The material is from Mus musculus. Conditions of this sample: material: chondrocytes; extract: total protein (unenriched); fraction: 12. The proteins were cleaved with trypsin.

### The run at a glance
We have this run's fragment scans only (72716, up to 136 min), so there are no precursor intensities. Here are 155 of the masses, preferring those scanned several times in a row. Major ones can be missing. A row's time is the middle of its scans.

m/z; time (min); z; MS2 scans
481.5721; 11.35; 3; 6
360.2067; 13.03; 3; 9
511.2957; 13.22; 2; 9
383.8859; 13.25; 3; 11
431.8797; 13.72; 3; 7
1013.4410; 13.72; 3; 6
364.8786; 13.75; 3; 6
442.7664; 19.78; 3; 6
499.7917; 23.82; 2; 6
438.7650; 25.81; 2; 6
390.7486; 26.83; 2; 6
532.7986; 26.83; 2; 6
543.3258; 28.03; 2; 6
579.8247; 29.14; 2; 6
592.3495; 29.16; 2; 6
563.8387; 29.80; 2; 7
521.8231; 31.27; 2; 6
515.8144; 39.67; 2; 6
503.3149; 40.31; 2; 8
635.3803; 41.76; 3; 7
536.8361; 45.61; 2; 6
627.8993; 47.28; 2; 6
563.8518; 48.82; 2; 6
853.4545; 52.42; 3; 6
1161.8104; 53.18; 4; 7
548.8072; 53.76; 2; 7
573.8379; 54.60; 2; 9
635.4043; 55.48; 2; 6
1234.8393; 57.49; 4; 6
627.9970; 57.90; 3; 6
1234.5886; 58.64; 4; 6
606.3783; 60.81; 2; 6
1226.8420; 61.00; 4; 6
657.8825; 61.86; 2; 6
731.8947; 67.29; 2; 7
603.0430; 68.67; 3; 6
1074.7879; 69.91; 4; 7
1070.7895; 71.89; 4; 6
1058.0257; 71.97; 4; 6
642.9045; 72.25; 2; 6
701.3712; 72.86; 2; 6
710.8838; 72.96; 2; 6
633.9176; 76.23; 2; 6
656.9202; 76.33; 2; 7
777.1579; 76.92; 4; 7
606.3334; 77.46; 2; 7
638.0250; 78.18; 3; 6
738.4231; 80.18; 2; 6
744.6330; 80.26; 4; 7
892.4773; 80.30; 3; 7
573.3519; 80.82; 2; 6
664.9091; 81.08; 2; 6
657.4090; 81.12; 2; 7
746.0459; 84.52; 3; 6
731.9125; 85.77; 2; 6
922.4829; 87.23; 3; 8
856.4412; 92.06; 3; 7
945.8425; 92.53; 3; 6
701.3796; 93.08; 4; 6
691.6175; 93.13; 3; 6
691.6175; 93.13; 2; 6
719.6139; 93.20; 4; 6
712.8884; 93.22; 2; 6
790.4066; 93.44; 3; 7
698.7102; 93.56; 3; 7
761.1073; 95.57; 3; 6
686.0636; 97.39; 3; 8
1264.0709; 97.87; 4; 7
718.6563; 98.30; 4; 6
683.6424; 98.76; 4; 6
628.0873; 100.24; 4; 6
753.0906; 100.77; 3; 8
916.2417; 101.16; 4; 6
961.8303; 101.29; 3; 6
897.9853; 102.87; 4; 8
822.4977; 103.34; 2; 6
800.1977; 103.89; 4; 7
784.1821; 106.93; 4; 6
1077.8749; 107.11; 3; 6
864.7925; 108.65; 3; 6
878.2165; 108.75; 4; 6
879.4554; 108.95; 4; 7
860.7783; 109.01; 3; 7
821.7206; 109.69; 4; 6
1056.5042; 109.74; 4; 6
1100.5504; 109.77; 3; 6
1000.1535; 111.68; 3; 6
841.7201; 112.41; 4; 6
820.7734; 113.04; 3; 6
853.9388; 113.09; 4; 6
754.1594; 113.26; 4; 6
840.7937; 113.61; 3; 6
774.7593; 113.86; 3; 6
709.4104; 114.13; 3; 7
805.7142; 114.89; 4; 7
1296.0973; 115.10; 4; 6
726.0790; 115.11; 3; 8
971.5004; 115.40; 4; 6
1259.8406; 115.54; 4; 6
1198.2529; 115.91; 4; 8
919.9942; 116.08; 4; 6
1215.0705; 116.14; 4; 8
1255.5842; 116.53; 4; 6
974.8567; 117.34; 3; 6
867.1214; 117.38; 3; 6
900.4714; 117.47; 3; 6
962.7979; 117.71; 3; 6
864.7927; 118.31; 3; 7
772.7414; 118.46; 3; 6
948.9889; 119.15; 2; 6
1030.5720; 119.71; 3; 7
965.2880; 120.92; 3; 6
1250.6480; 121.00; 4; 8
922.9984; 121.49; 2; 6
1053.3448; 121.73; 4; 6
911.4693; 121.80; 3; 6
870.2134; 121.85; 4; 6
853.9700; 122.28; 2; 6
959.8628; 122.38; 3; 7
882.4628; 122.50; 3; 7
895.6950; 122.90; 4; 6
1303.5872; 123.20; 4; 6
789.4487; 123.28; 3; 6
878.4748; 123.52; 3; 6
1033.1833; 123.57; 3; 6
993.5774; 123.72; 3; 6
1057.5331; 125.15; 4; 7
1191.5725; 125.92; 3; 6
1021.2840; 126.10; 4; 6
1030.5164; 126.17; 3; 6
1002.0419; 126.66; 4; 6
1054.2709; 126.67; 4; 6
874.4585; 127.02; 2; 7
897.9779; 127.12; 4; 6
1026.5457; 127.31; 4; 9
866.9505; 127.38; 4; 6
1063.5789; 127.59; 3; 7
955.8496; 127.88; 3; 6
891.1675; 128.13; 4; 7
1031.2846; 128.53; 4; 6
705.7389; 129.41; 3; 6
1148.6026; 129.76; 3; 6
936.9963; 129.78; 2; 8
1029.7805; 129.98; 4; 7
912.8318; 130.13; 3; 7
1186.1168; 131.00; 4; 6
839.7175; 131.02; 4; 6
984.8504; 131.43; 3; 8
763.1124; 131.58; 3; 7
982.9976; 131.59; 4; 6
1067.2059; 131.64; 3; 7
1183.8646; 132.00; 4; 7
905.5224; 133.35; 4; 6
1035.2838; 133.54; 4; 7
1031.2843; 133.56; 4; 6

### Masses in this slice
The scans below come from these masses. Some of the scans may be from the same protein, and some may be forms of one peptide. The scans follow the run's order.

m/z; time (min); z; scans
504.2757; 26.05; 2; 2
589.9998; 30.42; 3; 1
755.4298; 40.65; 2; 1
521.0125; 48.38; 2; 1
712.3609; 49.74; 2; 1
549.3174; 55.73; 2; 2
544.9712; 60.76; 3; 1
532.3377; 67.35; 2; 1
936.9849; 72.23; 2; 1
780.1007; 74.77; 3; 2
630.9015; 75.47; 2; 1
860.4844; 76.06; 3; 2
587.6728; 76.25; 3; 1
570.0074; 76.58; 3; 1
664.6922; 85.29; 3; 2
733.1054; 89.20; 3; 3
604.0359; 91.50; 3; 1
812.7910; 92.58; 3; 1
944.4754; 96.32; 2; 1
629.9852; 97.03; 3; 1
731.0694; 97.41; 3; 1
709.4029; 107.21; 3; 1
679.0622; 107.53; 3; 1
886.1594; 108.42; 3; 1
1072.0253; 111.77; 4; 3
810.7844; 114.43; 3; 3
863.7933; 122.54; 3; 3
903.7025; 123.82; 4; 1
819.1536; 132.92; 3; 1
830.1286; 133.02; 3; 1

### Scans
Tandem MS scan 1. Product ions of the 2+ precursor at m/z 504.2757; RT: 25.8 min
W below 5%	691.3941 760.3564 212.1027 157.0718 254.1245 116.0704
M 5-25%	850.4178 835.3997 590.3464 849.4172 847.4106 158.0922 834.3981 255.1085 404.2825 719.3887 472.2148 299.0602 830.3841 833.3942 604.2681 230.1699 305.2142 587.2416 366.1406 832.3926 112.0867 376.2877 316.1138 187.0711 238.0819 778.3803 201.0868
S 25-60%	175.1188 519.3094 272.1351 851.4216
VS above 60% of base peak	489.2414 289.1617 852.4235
Peaks accounted for: -
Peptide: no peptide assigned

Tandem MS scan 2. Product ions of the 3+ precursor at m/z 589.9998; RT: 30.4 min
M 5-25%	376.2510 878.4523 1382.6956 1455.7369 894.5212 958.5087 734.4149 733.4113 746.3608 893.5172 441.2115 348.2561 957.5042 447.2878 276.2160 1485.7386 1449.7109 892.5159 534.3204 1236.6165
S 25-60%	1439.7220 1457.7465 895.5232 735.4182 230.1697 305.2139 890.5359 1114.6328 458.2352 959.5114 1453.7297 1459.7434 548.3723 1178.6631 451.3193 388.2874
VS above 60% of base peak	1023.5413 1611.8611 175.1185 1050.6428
Peaks accounted for:
- 175.1185: y1
- 458.2352: y4
- 890.5359: y5
- 376.2510: b1
- 447.2878: b2
- 534.3204: b3
- 878.4523: b6
- 441.2115: y4-NH3
- 348.2561: a1
- 305.2139: whole tag
Peptide: (tmtpro)-AASQTDK(tmtpro)PADR
Estimated probability: 0.99

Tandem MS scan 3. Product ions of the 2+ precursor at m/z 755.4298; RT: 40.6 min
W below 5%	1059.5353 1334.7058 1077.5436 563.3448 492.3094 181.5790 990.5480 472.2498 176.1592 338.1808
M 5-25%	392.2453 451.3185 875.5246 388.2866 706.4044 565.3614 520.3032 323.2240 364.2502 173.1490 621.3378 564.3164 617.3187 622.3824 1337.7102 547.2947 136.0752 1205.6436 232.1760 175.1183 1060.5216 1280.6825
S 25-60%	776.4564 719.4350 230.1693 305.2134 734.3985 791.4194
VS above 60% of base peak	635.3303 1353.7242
Peaks accounted for:
- 451.3185: y1
- 565.3614: y2
- 622.3824: y3
- 719.4350: y4
- 776.4564: y5
- 875.5246: y6
- 990.5480: y7
- 392.2453: b1
- 520.3032: b2
- 635.3303: b3
- 734.3985: b4
- 791.4194: b5
- 1059.5353: b8
- 617.3187: b3-H2O
- 364.2502: a1
- 492.3094: a2
- 706.4044: a4
- 305.2134: whole tag
Peptide: (tmtpro)-SQDVGPGNK(tmtpro)
Estimated probability: 0.99

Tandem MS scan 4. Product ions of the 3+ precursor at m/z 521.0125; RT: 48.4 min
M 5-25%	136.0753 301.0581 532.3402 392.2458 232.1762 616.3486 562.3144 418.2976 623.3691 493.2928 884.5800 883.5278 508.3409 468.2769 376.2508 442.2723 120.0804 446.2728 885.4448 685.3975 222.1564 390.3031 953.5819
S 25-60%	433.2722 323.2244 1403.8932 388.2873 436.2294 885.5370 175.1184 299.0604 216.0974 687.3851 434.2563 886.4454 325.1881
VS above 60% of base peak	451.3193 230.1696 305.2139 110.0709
Peaks accounted for: -
Peptide: unknown

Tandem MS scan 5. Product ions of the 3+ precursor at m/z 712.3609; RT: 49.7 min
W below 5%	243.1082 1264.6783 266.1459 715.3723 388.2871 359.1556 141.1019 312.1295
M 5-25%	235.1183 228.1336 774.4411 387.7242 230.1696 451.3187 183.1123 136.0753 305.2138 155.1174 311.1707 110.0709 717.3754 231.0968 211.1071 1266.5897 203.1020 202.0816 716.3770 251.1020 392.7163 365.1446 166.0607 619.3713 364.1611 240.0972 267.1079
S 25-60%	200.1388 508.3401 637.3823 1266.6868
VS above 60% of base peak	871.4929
Peaks accounted for:
- 451.3187: y1
- 508.3401: y2
- 637.3823: y3
- 774.4411: y4
- 387.7242: y4 2+
- 871.4929: y5
- 228.1336: b2
- 619.3713: y3-H2O
- 211.1071: b2-NH3
- 311.1707: b3-H2O
- 200.1388: a2
- 202.0816: internal NS
- 203.1020: internal TE-CO
- 231.0968: internal TE
- 235.1183: internal PH
- 243.1082: internal QN
- 251.1020: internal SY
- 267.1079: internal HE
- 359.1556: internal TEQ
- 364.1611: internal PHE
- 365.1446: internal NSY
- 110.0709: imm(H)
- 136.0753: imm(Y)
- 305.2138: whole tag
Peptide: NLTEQNSYSNIPHEGK(tmtpro)
Estimated probability: 0.90

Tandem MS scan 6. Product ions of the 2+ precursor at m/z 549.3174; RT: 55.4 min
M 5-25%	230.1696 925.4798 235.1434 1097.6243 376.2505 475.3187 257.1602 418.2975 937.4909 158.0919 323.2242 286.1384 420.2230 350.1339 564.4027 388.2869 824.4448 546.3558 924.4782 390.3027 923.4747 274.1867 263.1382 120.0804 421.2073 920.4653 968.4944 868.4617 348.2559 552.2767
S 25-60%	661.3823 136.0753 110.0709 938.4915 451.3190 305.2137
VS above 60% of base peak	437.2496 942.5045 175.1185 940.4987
Peaks accounted for:
- 175.1185: y1
- 274.1867: y2
- 437.2496: y3
- 552.2767: y4
- 376.2505: b1
- 475.3187: b2
- 546.3558: b3
- 661.3823: b4
- 824.4448: b5
- 158.0919: y1-NH3
- 257.1602: y2-NH3
- 420.2230: y3-NH3
- 348.2559: a1
- 1097.6243: precursor
- 235.1434: internal YV-CO
- 263.1382: internal YV
- 286.1384: internal VAD
- 350.1339: internal ADY
- 136.0753: imm(Y)
- 305.2137: whole tag
Peptide: (tmtpro)-AVADYVR
Estimated probability: 0.99

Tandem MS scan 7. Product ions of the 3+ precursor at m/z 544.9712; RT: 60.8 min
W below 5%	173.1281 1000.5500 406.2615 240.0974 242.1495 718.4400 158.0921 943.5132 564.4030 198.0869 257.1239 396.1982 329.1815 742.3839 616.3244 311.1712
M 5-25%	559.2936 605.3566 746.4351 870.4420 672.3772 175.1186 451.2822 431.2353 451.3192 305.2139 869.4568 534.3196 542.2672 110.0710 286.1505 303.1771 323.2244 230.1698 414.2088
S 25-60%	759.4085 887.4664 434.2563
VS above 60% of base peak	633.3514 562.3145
Peaks accounted for:
- 175.1186: y1
- 303.1771: y2
- 431.2353: y3
- 559.2936: y4
- 672.3772: y5
- 759.4085: y6
- 887.4664: y7
- 1000.5500: y8
- 434.2563: b1
- 562.3145: b2
- 633.3514: b3
- 746.4351: b4
- 158.0921: y1-NH3
- 286.1505: y2-NH3
- 414.2088: y3-NH3
- 542.2672: y4-NH3
- 742.3839: y6-NH3
- 869.4568: y7-H2O
- 870.4420: y7-NH3
- 616.3244: b3-NH3
- 943.5132: b6-H2O
- 406.2615: a1
- 534.3196: a2
- 605.3566: a3
- 718.4400: a4
- 242.1495: internal LQ
- 257.1239: internal QQ
- 311.1712: internal LQS-H2O
- 329.1815: internal LQS
- 305.2139: whole tag
Peptide: (tmtpro)-EQALQSLQQQR
Estimated probability: 0.99

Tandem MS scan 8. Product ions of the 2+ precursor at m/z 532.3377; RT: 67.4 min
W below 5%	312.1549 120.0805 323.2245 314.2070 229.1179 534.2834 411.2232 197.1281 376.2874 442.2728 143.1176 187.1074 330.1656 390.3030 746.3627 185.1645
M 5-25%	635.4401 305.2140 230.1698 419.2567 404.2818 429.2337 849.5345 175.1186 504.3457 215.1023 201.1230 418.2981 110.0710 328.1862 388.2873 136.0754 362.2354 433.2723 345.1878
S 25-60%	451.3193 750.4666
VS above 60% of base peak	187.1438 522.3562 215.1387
Peaks accounted for:
- 451.3193: y1
- 522.3562: y2
- 635.4401: y3
- 750.4666: y4
- 849.5345: y5
- 215.1387: b2
- 314.2070: b3
- 429.2337: b4
- 504.3457: y2-H2O
- 197.1281: b2-H2O
- 411.2232: b4-H2O
- 187.1438: a2
- 187.1074: internal VD-CO
- 201.1230: internal DI-CO
- 215.1023: internal VD
- 229.1179: internal DI
- 328.1862: internal LVD
- 305.2140: whole tag
Peptide: TLVDIAK(tmtpro)
Estimated probability: 0.95

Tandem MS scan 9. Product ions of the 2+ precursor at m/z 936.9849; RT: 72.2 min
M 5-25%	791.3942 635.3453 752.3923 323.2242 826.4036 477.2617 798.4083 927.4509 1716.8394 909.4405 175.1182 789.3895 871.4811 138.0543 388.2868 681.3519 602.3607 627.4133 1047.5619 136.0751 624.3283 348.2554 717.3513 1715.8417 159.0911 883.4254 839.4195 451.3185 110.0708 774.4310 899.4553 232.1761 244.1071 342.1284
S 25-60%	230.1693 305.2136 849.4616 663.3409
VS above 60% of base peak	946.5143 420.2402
Peaks accounted for:
- 849.4616: y5
- 946.5143: y6
- 1047.5619: y7
- 420.2402: b1
- 477.2617: b2
- 663.3409: b3
- 826.4036: b4
- 927.4509: b5
- 909.4405: b5-H2O
- 635.3453: a3
- 798.4083: a4
- 899.4553: a5
- 244.1071: internal GW
- 627.4133: internal PPK(tmtpro)
- 774.4310: internal PK(tmtpro)ED
- 871.4811: internal PPK(tmtpro)ED
- 136.0751: imm(Y)
- 159.0911: imm(W)
- 305.2136: whole tag
Peptide: (tmtpro)-N(deam)GWYTPPK(tmtpro)EDG
Estimated probability: 0.99

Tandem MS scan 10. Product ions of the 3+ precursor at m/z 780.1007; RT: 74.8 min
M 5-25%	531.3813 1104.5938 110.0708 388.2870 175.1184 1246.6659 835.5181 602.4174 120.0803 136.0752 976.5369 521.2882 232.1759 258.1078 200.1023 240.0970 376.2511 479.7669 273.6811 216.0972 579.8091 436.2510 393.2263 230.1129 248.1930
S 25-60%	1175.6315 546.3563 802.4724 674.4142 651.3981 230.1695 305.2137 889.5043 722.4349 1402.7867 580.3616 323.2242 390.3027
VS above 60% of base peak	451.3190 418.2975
Peaks accounted for:
- 451.3190: y1
- 580.3616: y2
- 651.3981: y3
- 722.4349: y4
- 835.5181: y5
- 418.2975: b1
- 546.3563: b2
- 674.4142: b3
- 802.4724: b4
- 889.5043: b5
- 976.5369: b6
- 1104.5938: b7
- 1175.6315: b8
- 1246.6659: b9
- 390.3027: a1
- 200.1023: internal QA
- 216.0972: internal QS
- 230.1129: internal QE-CO
- 240.0970: internal QE-H2O
- 258.1078: internal QE
- 305.2137: whole tag
Peptide: (tmtpro)-LQQQSSQAAQELAAEK(tmtpro)
Estimated probability: 0.99

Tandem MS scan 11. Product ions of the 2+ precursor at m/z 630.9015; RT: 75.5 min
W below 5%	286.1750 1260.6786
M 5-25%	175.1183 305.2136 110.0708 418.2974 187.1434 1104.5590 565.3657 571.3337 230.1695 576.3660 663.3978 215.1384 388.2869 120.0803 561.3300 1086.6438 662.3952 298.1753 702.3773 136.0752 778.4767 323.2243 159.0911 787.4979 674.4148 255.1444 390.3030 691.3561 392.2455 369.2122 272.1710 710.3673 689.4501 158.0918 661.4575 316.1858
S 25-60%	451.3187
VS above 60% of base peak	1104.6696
Peaks accounted for:
- 175.1183: y1
- 561.3300: b2
- 674.4148: b3
- 787.4979: b4
- 158.0918: y1-NH3
- 305.2136: whole tag
Peptide: (tmtpro)-QQLLLVSR
Estimated probability: 0.90

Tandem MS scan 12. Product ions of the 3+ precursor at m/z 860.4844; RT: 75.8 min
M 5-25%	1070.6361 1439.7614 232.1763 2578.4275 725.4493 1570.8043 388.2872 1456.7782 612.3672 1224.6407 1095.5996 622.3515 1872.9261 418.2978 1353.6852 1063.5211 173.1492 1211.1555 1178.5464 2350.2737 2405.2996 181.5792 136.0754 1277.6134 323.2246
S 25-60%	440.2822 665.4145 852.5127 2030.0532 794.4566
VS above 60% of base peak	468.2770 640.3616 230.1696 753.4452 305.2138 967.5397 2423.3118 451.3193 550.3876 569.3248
Peaks accounted for:
- 451.3193: y1
- 550.3876: y2
- 665.4145: y3
- 794.4566: y4
- 468.2770: b1
- 569.3248: b2
- 640.3616: b3
- 753.4452: b4
- 852.5127: b5
- 967.5397: b6
- 1095.5996: b7
- 1224.6407: b8
- 1353.6852: b9
- 2030.0532: b12
- 622.3515: b3-H2O
- 440.2822: a1
- 612.3672: a3
- 725.4493: a4
- 136.0754: imm(Y)
- 305.2138: whole tag
Peptide: (tmtpro)-YTALVDQEEK(tmtpro)EDVK(tmtpro)
Estimated probability: 0.99

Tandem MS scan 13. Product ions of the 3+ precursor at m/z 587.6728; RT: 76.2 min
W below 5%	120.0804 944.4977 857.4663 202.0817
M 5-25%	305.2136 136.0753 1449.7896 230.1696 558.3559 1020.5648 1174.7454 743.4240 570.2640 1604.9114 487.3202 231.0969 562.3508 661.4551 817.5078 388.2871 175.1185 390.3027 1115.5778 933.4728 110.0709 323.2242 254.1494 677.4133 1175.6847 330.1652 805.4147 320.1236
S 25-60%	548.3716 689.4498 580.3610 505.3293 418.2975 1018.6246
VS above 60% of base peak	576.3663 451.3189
Peaks accounted for:
- 451.3189: y1
- 580.3610: y2
- 743.4240: y3
- 857.4663: y4
- 944.4977: y5
- 418.2975: b1
- 505.3293: b2
- 576.3663: b3
- 689.4498: b4
- 817.5078: b5
- 562.3508: y2-H2O
- 487.3202: b2-H2O
- 558.3559: b3-H2O
- 390.3027: a1
- 548.3716: a3
- 661.4551: a4
- 202.0817: internal SN
- 136.0753: imm(Y)
- 305.2136: whole tag
Peptide: (tmtpro)-LSALQSNYEK(tmtpro)
Estimated probability: 0.99

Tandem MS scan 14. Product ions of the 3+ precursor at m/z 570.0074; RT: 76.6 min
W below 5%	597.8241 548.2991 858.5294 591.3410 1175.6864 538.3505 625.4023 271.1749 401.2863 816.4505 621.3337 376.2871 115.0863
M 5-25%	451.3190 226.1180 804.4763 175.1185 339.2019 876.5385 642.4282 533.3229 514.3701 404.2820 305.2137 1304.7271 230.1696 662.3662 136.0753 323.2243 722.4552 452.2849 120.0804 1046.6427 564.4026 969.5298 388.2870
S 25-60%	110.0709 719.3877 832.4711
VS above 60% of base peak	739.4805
Peaks accounted for:
- 175.1185: y1
- 401.2863: y3
- 514.3701: y4
- 642.4282: y5
- 739.4805: y6
- 876.5385: y7
- 1046.6427: y9
- 1175.6864: y10
- 1304.7271: y11
- 404.2820: b1
- 533.3229: b2
- 662.3662: b3
- 719.3877: b4
- 832.4711: b5
- 969.5298: b6
- 597.8241: b8 2+
- 271.1749: y2-NH3
- 625.4023: y5-NH3
- 722.4552: y6-NH3
- 376.2871: a1
- 804.4763: a5
- 226.1180: internal PQ
- 339.2019: internal PQI
- 452.2849: internal PQII
- 110.0709: imm(H)
- 305.2137: whole tag
Peptide: (tmtpro)-VEEGLHPQIIIR
Estimated probability: 0.99

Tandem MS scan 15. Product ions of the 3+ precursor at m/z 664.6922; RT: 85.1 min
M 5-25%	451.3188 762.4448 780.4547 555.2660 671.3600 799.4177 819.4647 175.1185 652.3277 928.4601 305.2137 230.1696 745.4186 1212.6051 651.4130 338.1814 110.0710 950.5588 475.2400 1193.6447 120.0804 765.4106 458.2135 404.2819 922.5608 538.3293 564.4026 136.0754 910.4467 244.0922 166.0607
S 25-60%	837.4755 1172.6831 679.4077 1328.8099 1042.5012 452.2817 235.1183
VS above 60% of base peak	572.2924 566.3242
Peaks accounted for:
- 175.1185: y1
- 338.1814: y2
- 475.2400: y3
- 572.2924: y4
- 671.3600: y5
- 799.4177: y6
- 928.4601: y7
- 1042.5012: y8
- 1212.6051: y10
- 452.2817: b1
- 566.3242: b2
- 679.4077: b3
- 780.4547: b4
- 837.4755: b5
- 950.5588: b6
- 1193.6447: b8
- 458.2135: y3-NH3
- 555.2660: y4-NH3
- 910.4467: y7-H2O
- 762.4448: b4-H2O
- 819.4647: b5-H2O
- 538.3293: a2
- 651.4130: a3
- 922.5608: a6
- 235.1183: internal PH
- 244.0922: internal NE
- 110.0710: imm(H)
- 120.0804: imm(F)
- 136.0754: imm(Y)
- 305.2137: whole tag
Peptide: (tmtpro)-FNLTGLNEQVPHYR
Estimated probability: 0.99

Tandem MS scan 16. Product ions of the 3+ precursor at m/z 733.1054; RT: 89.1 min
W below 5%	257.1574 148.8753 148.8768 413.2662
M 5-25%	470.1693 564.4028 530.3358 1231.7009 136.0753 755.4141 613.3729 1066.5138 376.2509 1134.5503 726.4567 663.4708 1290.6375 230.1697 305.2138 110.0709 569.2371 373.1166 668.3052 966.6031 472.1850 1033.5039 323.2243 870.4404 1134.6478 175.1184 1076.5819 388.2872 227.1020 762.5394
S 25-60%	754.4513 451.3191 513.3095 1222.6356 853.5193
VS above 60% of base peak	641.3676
Peaks accounted for:
- 451.3191: y1
- 564.4028: y2
- 663.4708: y3
- 762.5394: y4
- 1134.6478: y7
- 1231.7009: y8
- 376.2509: b1
- 513.3095: b2
- 257.1574: b2 2+
- 641.3676: b3
- 754.4513: b4
- 853.5193: b5
- 966.6031: b6
- 613.3729: a3
- 726.4567: a4
- 373.1166: internal PC(cam)D
- 470.1693: internal PPC(cam)D
- 472.1850: internal PC(cam)DV
- 569.2371: internal PPC(cam)DV
- 668.3052: internal PPC(cam)DVV
- 110.0709: imm(H)
- 305.2138: whole tag
Peptide: (tmtpro)-AHQLVLPPC(cam)DVVIK(tmtpro)
Estimated probability: 0.99

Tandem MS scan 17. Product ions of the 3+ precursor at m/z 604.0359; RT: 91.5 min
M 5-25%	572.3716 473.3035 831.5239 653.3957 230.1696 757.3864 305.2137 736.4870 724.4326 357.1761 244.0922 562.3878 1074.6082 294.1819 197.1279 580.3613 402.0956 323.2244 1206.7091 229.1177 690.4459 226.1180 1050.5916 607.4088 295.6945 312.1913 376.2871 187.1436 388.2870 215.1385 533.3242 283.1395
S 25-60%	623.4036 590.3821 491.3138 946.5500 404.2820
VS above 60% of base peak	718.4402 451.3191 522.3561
Peaks accounted for:
- 451.3191: y1
- 522.3561: y2
- 623.4036: y3
- 736.4870: y4
- 404.2820: b1
- 491.3138: b2
- 590.3821: b3
- 718.4402: b4
- 831.5239: b5
- 946.5500: b6
- 1074.6082: b7
- 473.3035: b2-H2O
- 572.3716: b3-H2O
- 376.2871: a1
- 562.3878: a3
- 690.4459: a4
- 187.1436: internal LT-CO
- 197.1279: internal LT-H2O
- 215.1385: internal LT
- 229.1177: internal LD
- 244.0922: internal DQ
- 357.1761: internal QLD
- 305.2137: whole tag
Peptide: (tmtpro)-VSVQLDQLTAK(tmtpro)
Estimated probability: 0.99

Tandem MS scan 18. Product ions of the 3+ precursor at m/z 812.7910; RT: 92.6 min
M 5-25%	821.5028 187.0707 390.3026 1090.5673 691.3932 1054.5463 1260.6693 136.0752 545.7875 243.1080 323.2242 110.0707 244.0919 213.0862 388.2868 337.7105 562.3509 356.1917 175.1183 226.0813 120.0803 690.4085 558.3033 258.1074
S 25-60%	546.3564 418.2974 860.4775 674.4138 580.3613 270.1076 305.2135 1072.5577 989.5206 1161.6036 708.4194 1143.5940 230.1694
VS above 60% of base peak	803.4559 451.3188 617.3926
Peaks accounted for:
- 451.3188: y1
- 580.3613: y2
- 708.4194: y3
- 821.5028: y4
- 418.2974: b1
- 546.3564: b2
- 617.3926: b3
- 674.4138: b4
- 803.4559: b5
- 860.4775: b6
- 989.5206: b7
- 1090.5673: b8
- 1161.6036: b9
- 1260.6693: b10
- 562.3509: y2-H2O
- 690.4085: y3-H2O
- 691.3932: y3-NH3
- 1072.5577: b8-H2O
- 1143.5940: b9-H2O
- 390.3026: a1
- 187.0707: internal GE
- 226.0813: internal GEG-H2O
- 243.1080: internal NQ
- 244.0919: internal GEG
- 258.1074: internal QE
- 356.1917: internal LNQ
- 305.2135: whole tag
Peptide: (tmtpro)-IQAGEGETAVLNQLQEK(tmtpro)
Estimated probability: 0.99

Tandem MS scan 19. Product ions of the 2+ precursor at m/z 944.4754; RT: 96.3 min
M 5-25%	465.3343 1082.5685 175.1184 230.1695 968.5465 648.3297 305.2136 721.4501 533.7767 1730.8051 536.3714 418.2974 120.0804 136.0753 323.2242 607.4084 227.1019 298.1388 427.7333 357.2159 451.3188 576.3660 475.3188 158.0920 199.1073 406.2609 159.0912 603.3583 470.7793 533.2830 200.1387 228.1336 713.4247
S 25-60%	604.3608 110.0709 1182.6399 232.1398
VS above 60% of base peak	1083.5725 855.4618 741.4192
Peaks accounted for:
- 175.1184: y1
- 232.1398: y2
- 648.3297: y6
- 158.0920: y1-NH3
- 406.2609: a1
- 136.0753: imm(Y)
- 159.0912: imm(W)
- 305.2136: whole tag
Peptide: (tmtpro)-ETGWAYLDLSTN(deam)GR
Estimated probability: 0.50

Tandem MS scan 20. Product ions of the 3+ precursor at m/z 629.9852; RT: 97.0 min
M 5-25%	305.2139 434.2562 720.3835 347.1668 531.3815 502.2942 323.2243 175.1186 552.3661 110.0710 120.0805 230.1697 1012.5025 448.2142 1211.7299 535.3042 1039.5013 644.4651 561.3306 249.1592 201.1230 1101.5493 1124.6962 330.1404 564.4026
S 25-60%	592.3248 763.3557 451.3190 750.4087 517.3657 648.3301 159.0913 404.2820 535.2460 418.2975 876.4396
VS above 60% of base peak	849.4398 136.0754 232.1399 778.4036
Peaks accounted for:
- 175.1186: y1
- 232.1399: y2
- 347.1668: y3
- 448.2142: y4
- 535.2460: y5
- 648.3301: y6
- 763.3557: y7
- 876.4396: y8
- 1039.5013: y9
- 434.2562: b1
- 535.3042: b2
- 592.3248: b3
- 778.4036: b4
- 849.4398: b5
- 1012.5025: b6
- 330.1404: y3-NH3
- 750.4087: a4
- 201.1230: internal LS
- 136.0754: imm(Y)
- 159.0913: imm(W)
- 305.2139: whole tag
Peptide: (tmtpro)-ETGWAYLDLSTN(deam)GR
Estimated probability: 0.99

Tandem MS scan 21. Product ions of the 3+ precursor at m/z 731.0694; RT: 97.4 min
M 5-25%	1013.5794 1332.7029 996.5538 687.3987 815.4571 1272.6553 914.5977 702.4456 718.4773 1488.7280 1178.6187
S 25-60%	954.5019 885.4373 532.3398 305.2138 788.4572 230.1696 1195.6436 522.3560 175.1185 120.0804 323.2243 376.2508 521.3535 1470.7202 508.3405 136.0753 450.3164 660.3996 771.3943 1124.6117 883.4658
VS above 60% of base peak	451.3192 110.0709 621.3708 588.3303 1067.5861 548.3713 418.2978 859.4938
Peaks accounted for:
- 175.1185: y1
- 621.3708: y5
- 883.4658: y7
- 954.5019: y8
- 1067.5861: y9
- 1195.6436: y10
- 1332.7029: y11
- 418.2978: b1
- 532.3398: b2
- 660.3996: b3
- 788.4572: b4
- 859.4938: b5
- 996.5538: b6
- 1124.6117: b7
- 1178.6187: y10-NH3
- 110.0709: imm(H)
- 120.0804: imm(F)
- 305.2138: whole tag
Peptide: (tmtpro)-LNQQAHQLAFDSVFLR
Estimated probability: 0.99

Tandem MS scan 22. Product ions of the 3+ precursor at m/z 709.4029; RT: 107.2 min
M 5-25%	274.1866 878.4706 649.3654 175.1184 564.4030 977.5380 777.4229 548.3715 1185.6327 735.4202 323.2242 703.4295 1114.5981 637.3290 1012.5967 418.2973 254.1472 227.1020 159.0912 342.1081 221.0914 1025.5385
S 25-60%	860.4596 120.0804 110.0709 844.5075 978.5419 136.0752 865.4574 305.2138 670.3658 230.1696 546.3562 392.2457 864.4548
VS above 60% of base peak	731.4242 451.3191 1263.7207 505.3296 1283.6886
Peaks accounted for:
- 175.1184: y1
- 274.1866: y2
- 637.3290: y5
- 864.4548: y7
- 977.5380: y8
- 1114.5981: y9
- 1185.6327: y10
- 392.2457: b1
- 505.3296: b2
- 731.4242: b4
- 844.5075: b5
- 1012.5967: b7
- 703.4295: a4
- 110.0709: imm(H)
- 120.0804: imm(F)
- 305.2138: whole tag
Peptide: (tmtpro)-SLPEIPAHLNIFSEVR
Estimated probability: 0.99

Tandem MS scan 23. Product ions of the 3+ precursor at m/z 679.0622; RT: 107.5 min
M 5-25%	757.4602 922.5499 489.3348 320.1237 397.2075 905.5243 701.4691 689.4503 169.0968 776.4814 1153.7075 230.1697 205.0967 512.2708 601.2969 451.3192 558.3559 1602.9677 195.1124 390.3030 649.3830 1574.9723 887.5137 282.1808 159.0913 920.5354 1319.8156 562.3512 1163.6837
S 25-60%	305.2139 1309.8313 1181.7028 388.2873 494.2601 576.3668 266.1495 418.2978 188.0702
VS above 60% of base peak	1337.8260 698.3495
Peaks accounted for:
- 205.0967: y1
- 320.1237: y2
- 601.2969: y5
- 698.3495: y6
- 418.2978: b1
- 489.3348: b2
- 576.3668: b3
- 689.4503: b4
- 776.4814: b5
- 905.5243: b6
- 1337.8260: b7
- 1602.9677: b10
- 558.3559: b3-H2O
- 887.5137: b6-H2O
- 1319.8156: b7-H2O
- 757.4602: b9-H2O 2+
- 390.3030: a1
- 1309.8313: a7
- 1574.9723: a10
- 169.0968: internal PA
- 195.1124: internal PP
- 266.1495: internal PPA
- 282.1808: internal PAI
- 397.2075: internal PAID
- 494.2601: internal PPAID
- 562.3512: internal EK(tmtpro)
- 649.3830: internal SEK(tmtpro)
- 159.0913: imm(W)
- 305.2139: whole tag
Peptide: (tmtpro)-LASLSEK(tmtpro)PPAIDW
Estimated probability: 0.99

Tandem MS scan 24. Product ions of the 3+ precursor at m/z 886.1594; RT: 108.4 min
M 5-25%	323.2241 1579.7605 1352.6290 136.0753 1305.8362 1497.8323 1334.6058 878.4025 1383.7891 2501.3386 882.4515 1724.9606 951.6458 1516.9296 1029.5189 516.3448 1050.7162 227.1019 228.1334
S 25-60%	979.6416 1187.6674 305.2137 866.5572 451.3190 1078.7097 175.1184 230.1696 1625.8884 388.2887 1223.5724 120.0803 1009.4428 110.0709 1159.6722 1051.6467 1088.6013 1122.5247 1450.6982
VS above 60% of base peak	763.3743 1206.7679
Peaks accounted for:
- 175.1184: y1
- 763.3743: y6
- 878.4025: y7
- 1009.4428: y8
- 1122.5247: y9
- 1223.5724: y10
- 1450.6982: y12
- 866.5572: b2
- 979.6416: b3
- 1078.7097: b4
- 1206.7679: b5
- 1305.8362: b6
- 1334.6058: y11-NH3
- 1516.9296: b8-H2O
- 951.6458: a3
- 1050.7162: a4
- 228.1334: internal VQ
- 305.2137: whole tag
Peptide: (tmtpro)-K(tmtpro)ELVQVQTLMDNMTLER
Estimated probability: 0.99

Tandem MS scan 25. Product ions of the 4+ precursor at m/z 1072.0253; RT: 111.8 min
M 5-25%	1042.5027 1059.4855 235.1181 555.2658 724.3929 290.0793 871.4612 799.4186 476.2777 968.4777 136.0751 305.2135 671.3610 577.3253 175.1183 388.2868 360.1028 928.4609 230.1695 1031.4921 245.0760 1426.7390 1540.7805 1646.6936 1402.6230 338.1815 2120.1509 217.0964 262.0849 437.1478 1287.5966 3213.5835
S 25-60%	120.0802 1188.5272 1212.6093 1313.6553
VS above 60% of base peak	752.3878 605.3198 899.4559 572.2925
Relative to scan 15, this peptide measures about 2293.02 Da heavier. Shared peaks include scan 15's y1, y2, y4, y5, y6, y7, y8 and y10.
Peaks accounted for:
- 175.1183: y1
- 338.1815: y2
- 572.2925: y4
- 671.3610: y5
- 799.4186: y6
- 928.4609: y7
- 1042.5027: y8
- 1212.6093: y10
- 1313.6553: y11
- 1426.7390: y12
- 1540.7805: y13
- 2120.1509: y15
- 476.2777: b2
- 605.3198: b3
- 752.3878: b4
- 899.4559: b5
- 1059.4855: b6
- 1188.5272: b7
- 1287.5966: b8
- 1402.6230: b9
- 1646.6936: b11
- 555.2658: y4-NH3
- 577.3253: a3
- 724.3929: a4
- 871.4612: a5
- 1031.4921: a6
- 235.1181: internal PH
- 245.0760: internal DE
- 262.0849: internal C(cam)E-CO
- 290.0793: internal C(cam)E
- 360.1028: internal DED
- 437.1478: internal FC(cam)E
- 120.0802: imm(F)
- 136.0751: imm(Y)
- 305.2135: whole tag
Peptide: (tmtpro)-GNEFFC(cam)EVDEDYIQDK(tmtpro)FNLTGLNEQVPHYR
Estimated probability: 0.99

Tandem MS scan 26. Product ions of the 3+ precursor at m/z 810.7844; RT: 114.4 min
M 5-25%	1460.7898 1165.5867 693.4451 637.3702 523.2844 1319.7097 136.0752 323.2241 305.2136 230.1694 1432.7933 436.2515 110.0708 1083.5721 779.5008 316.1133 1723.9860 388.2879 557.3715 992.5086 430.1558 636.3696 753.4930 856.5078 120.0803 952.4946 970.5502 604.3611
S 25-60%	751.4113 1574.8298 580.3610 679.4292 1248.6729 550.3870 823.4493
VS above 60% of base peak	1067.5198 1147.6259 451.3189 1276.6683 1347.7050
Peaks accounted for:
- 451.3189: y1
- 580.3610: y2
- 693.4451: y3
- 856.5078: y4
- 970.5502: y5
- 1147.6259: b7
- 1276.6683: b8
- 1347.7050: b9
- 1460.7898: b10
- 1574.8298: b11
- 557.3715: b2-NH3
- 753.4930: b4-NH3
- 1248.6729: a8
- 1319.7097: a9
- 1432.7933: a10
- 316.1133: internal DEA
- 136.0752: imm(Y)
- 305.2136: whole tag
Peptide: (tmtpro)-RLPVMMDEALNYLEK(tmtpro)
Estimated probability: 0.99

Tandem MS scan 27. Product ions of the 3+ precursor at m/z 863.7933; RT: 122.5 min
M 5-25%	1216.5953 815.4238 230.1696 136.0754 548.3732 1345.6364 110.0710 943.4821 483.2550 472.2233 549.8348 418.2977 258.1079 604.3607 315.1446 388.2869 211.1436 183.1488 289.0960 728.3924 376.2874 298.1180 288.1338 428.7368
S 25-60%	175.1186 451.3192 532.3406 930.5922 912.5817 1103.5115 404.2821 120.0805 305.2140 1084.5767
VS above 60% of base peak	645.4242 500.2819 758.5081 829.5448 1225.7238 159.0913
Peaks accounted for:
- 175.1186: y1
- 500.2819: y4
- 728.3924: y6
- 815.4238: y7
- 943.4821: y8
- 1103.5115: y9
- 1216.5953: y10
- 1345.6364: y11
- 404.2821: b1
- 532.3406: b2
- 645.4242: b3
- 758.5081: b4
- 829.5448: b5
- 930.5922: b6
- 483.2550: y4-NH3
- 912.5817: b6-H2O
- 376.2874: a1
- 183.1488: internal LP-CO
- 211.1436: internal LP
- 258.1079: internal QE
- 288.1338: internal TW
- 289.0960: internal C(cam)Q
- 315.1446: internal WQ
- 159.0913: imm(W)
- 305.2140: whole tag
Peptide: (tmtpro)-VQLLATWQELC(cam)QSDLPLDR
Estimated probability: 0.99

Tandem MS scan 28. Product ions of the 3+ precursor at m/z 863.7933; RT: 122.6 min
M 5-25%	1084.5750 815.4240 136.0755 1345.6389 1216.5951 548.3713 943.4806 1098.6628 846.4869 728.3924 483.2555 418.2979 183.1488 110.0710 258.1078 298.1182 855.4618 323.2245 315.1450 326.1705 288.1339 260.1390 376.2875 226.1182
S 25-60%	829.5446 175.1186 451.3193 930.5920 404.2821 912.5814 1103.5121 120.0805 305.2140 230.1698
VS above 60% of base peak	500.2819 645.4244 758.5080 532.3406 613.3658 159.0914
Same precursor as scan 27 and at about the same time. The peaks in common include that scan's y1, y4, y6, y7, y8, y9, y10 and y11.
Peaks accounted for:
- 175.1186: y1
- 500.2819: y4
- 613.3658: y5
- 728.3924: y6
- 815.4240: y7
- 943.4806: y8
- 1103.5121: y9
- 1216.5951: y10
- 1345.6389: y11
- 404.2821: b1
- 532.3406: b2
- 645.4244: b3
- 758.5080: b4
- 829.5446: b5
- 930.5920: b6
- 483.2555: y4-NH3
- 912.5814: b6-H2O
- 1098.6628: b7-H2O
- 376.2875: a1
- 258.1078: internal QE
- 260.1390: internal TW-CO
- 288.1339: internal TW
- 315.1450: internal WQ
- 326.1705: internal DLP
- 159.0914: imm(W)
- 305.2140: whole tag
Peptide: (tmtpro)-VQLLATWQELC(cam)QSDLPLDR
Estimated probability: 0.99

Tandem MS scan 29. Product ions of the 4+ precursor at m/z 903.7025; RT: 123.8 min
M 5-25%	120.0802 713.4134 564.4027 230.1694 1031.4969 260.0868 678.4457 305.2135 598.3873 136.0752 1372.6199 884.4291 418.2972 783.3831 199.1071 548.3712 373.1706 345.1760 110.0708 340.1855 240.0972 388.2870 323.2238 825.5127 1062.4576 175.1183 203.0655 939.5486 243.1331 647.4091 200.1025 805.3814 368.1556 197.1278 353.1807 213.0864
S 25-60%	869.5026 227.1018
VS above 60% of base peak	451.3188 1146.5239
Peaks accounted for:
- 451.3188: y1
- 564.4027: y2
- 678.4457: y3
- 825.5127: y4
- 939.5486: y5
- 203.0655: b2
- 260.0868: b3
- 373.1706: b4
- 1062.4576: b11
- 345.1760: a4
- 120.0802: imm(F)
- 305.2135: whole tag
Peptide: SDGLVTDSSAELQALEQQLEEAQTENFNIK(tmtpro)
Estimated probability: 0.90

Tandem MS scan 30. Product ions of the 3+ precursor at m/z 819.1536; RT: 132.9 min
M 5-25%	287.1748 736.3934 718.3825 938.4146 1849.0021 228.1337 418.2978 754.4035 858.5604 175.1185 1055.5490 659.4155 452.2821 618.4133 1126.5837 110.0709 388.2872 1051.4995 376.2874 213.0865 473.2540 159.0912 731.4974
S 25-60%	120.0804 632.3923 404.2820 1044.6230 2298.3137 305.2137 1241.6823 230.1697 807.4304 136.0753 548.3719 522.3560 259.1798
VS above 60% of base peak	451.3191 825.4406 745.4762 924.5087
Peaks accounted for:
- 451.3191: y1
- 404.2820: b1
- 618.4133: b3
- 731.4974: b4
- 376.2874: a1
- 305.2137: whole tag
Peptide: (tmtpro)-VLTILEQIPGMVVVADK(tmtpro) with a sodium ion in place of a proton (+21.982 Da); the site is not settled
Estimated probability: 0.30

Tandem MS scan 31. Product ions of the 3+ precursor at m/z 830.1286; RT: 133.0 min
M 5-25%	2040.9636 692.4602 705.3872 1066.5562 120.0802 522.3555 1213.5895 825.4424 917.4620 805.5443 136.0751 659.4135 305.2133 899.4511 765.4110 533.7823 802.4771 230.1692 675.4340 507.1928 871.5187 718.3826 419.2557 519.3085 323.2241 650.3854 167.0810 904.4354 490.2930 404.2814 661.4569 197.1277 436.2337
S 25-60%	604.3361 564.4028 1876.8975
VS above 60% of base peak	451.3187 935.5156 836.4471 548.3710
Peaks accounted for:
- 451.3187: y1
- 564.4028: y2
- 692.4602: y3
- 805.5443: y4
- 650.3854: b3
- 765.4110: b4
- 836.4471: b5
- 935.5156: b6
- 1066.5562: b7
- 1213.5895: b8
- 675.4340: y3-NH3
- 871.5187: b6-CH4SO
- 507.1928: internal MM(ox)LD
- 305.2133: whole tag
Peptide: (tmtpro)-M(ox)VVDAVMM(ox)LDELLQLK(tmtpro)
Estimated probability: 0.98

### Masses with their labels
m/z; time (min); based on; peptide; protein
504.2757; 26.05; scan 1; unlabelled; -
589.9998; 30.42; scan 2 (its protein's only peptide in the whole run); (tmtpro)-AASQTDK(tmtpro)PADR; Evl (rests on one peptide)
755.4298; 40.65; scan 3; (tmtpro)-SQDVGPGNK(tmtpro); Mydgf
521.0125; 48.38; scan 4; unlabelled; -
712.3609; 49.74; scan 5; NLTEQNSYSNIPHEGK(tmtpro); FAM120A
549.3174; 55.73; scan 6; (tmtpro)-AVADYVR; FAM120A
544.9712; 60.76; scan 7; (tmtpro)-EQALQSLQQQR; Eea1
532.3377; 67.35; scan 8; TLVDIAK(tmtpro); Cct7 (or a close relative)
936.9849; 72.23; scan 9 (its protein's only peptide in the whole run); (tmtpro)-N(deam)GWYTPPK(tmtpro)EDG; Ube2q2 (or a close relative) (rests on one peptide)
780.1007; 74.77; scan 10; (tmtpro)-LQQQSSQAAQELAAEK(tmtpro); Eea1
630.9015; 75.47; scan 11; (tmtpro)-QQLLLVSR; Cog7
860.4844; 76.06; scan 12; (tmtpro)-YTALVDQEEK(tmtpro)EDVK(tmtpro); Atp5pd
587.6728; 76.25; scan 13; (tmtpro)-LSALQSNYEK(tmtpro); Eea1
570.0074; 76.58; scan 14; (tmtpro)-VEEGLHPQIIIR; Cct7
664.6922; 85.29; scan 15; (tmtpro)-FNLTGLNEQVPHYR; Csnk2b
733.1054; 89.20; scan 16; (tmtpro)-AHQLVLPPC(cam)DVVIK(tmtpro); FAM120A (or a close relative)
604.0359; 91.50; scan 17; (tmtpro)-VSVQLDQLTAK(tmtpro); Eea1
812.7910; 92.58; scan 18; (tmtpro)-IQAGEGETAVLNQLQEK(tmtpro); Eea1
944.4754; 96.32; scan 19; (tmtpro)-ETGWAYLDLSTN(deam)GR (only a guess); Plbd2, if the peptide is right
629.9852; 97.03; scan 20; (tmtpro)-ETGWAYLDLSTN(deam)GR; Plbd2
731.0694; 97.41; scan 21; (tmtpro)-LNQQAHQLAFDSVFLR; Cog7
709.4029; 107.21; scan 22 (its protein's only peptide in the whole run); (tmtpro)-SLPEIPAHLNIFSEVR; Med14 (rests on one peptide)
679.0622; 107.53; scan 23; (tmtpro)-LASLSEK(tmtpro)PPAIDW; Atp5pd
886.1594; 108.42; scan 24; (tmtpro)-K(tmtpro)ELVQVQTLMDNMTLER; Eea1
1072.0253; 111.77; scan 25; (tmtpro)-GNEFFC(cam)EVDEDYIQDK(tmtpro)FNLTGLNEQVPHYR; Csnk2b
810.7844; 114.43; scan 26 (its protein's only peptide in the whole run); (tmtpro)-RLPVMMDEALNYLEK(tmtpro); Alg5 (rests on one peptide)
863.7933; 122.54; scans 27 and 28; (tmtpro)-VQLLATWQELC(cam)QSDLPLDR; Cog7
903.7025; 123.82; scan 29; SDGLVTDSSAELQALEQQLEEAQTENFNIK(tmtpro); Eea1
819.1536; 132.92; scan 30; (tmtpro)-VLTILEQIPGMVVVADK(tmtpro) and a sodium ion in place of a proton (+21.982 Da), position not fixed by the fragments (only a guess); Plbd2, if the peptide is right
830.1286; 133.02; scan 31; (tmtpro)-M(ox)VVDAVMM(ox)LDELLQLK(tmtpro); Cct7

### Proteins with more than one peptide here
- Scans 5, 6 and 16: 3 peptides of Constitutive coactivator of PPAR-gamma-like protein 1 (FAM120A, Q6A0A9). These scans cover residues 271-291 and 409-424 of its 1112 residues. 1 of the peptides could also come from a close relative.
- Scans 7, 10, 13, 17, 18, 24 and 29: 7 peptides of Early endosome antigen 1 (Eea1, Q8BL66). These scans cover residues 126-155, 228-244, 553-569, 686-696, 747-757, 996-1011 and 1014-1023 of its 1411 residues.
- Scans 8, 14 and 31: 3 peptides of T-complex protein 1 subunit eta (Cct7, P80313). These scans cover residues 78-84, 112-123 and 178-193 of its 544 residues. 1 of the peptides could also come from a close relative.
- Scans 11, 21, 27 and 28: 3 peptides of Conserved oligomeric Golgi complex subunit 7 (Cog7, Q3UM29). These scans cover residues 230-248, 574-589 and 592-599 of its 770 residues.
- Scans 12 and 23: 2 peptides of ATP synthase peripheral stalk subunit d, mitochondrial (Atp5pd, Q9DCX2). These scans cover residues 42-54 and 86-99 of its 161 residues.
- Scans 15 and 25: 2 peptides of Casein kinase II subunit beta (Csnk2b, P67871). These scans cover residues 18-47 of its 215 residues.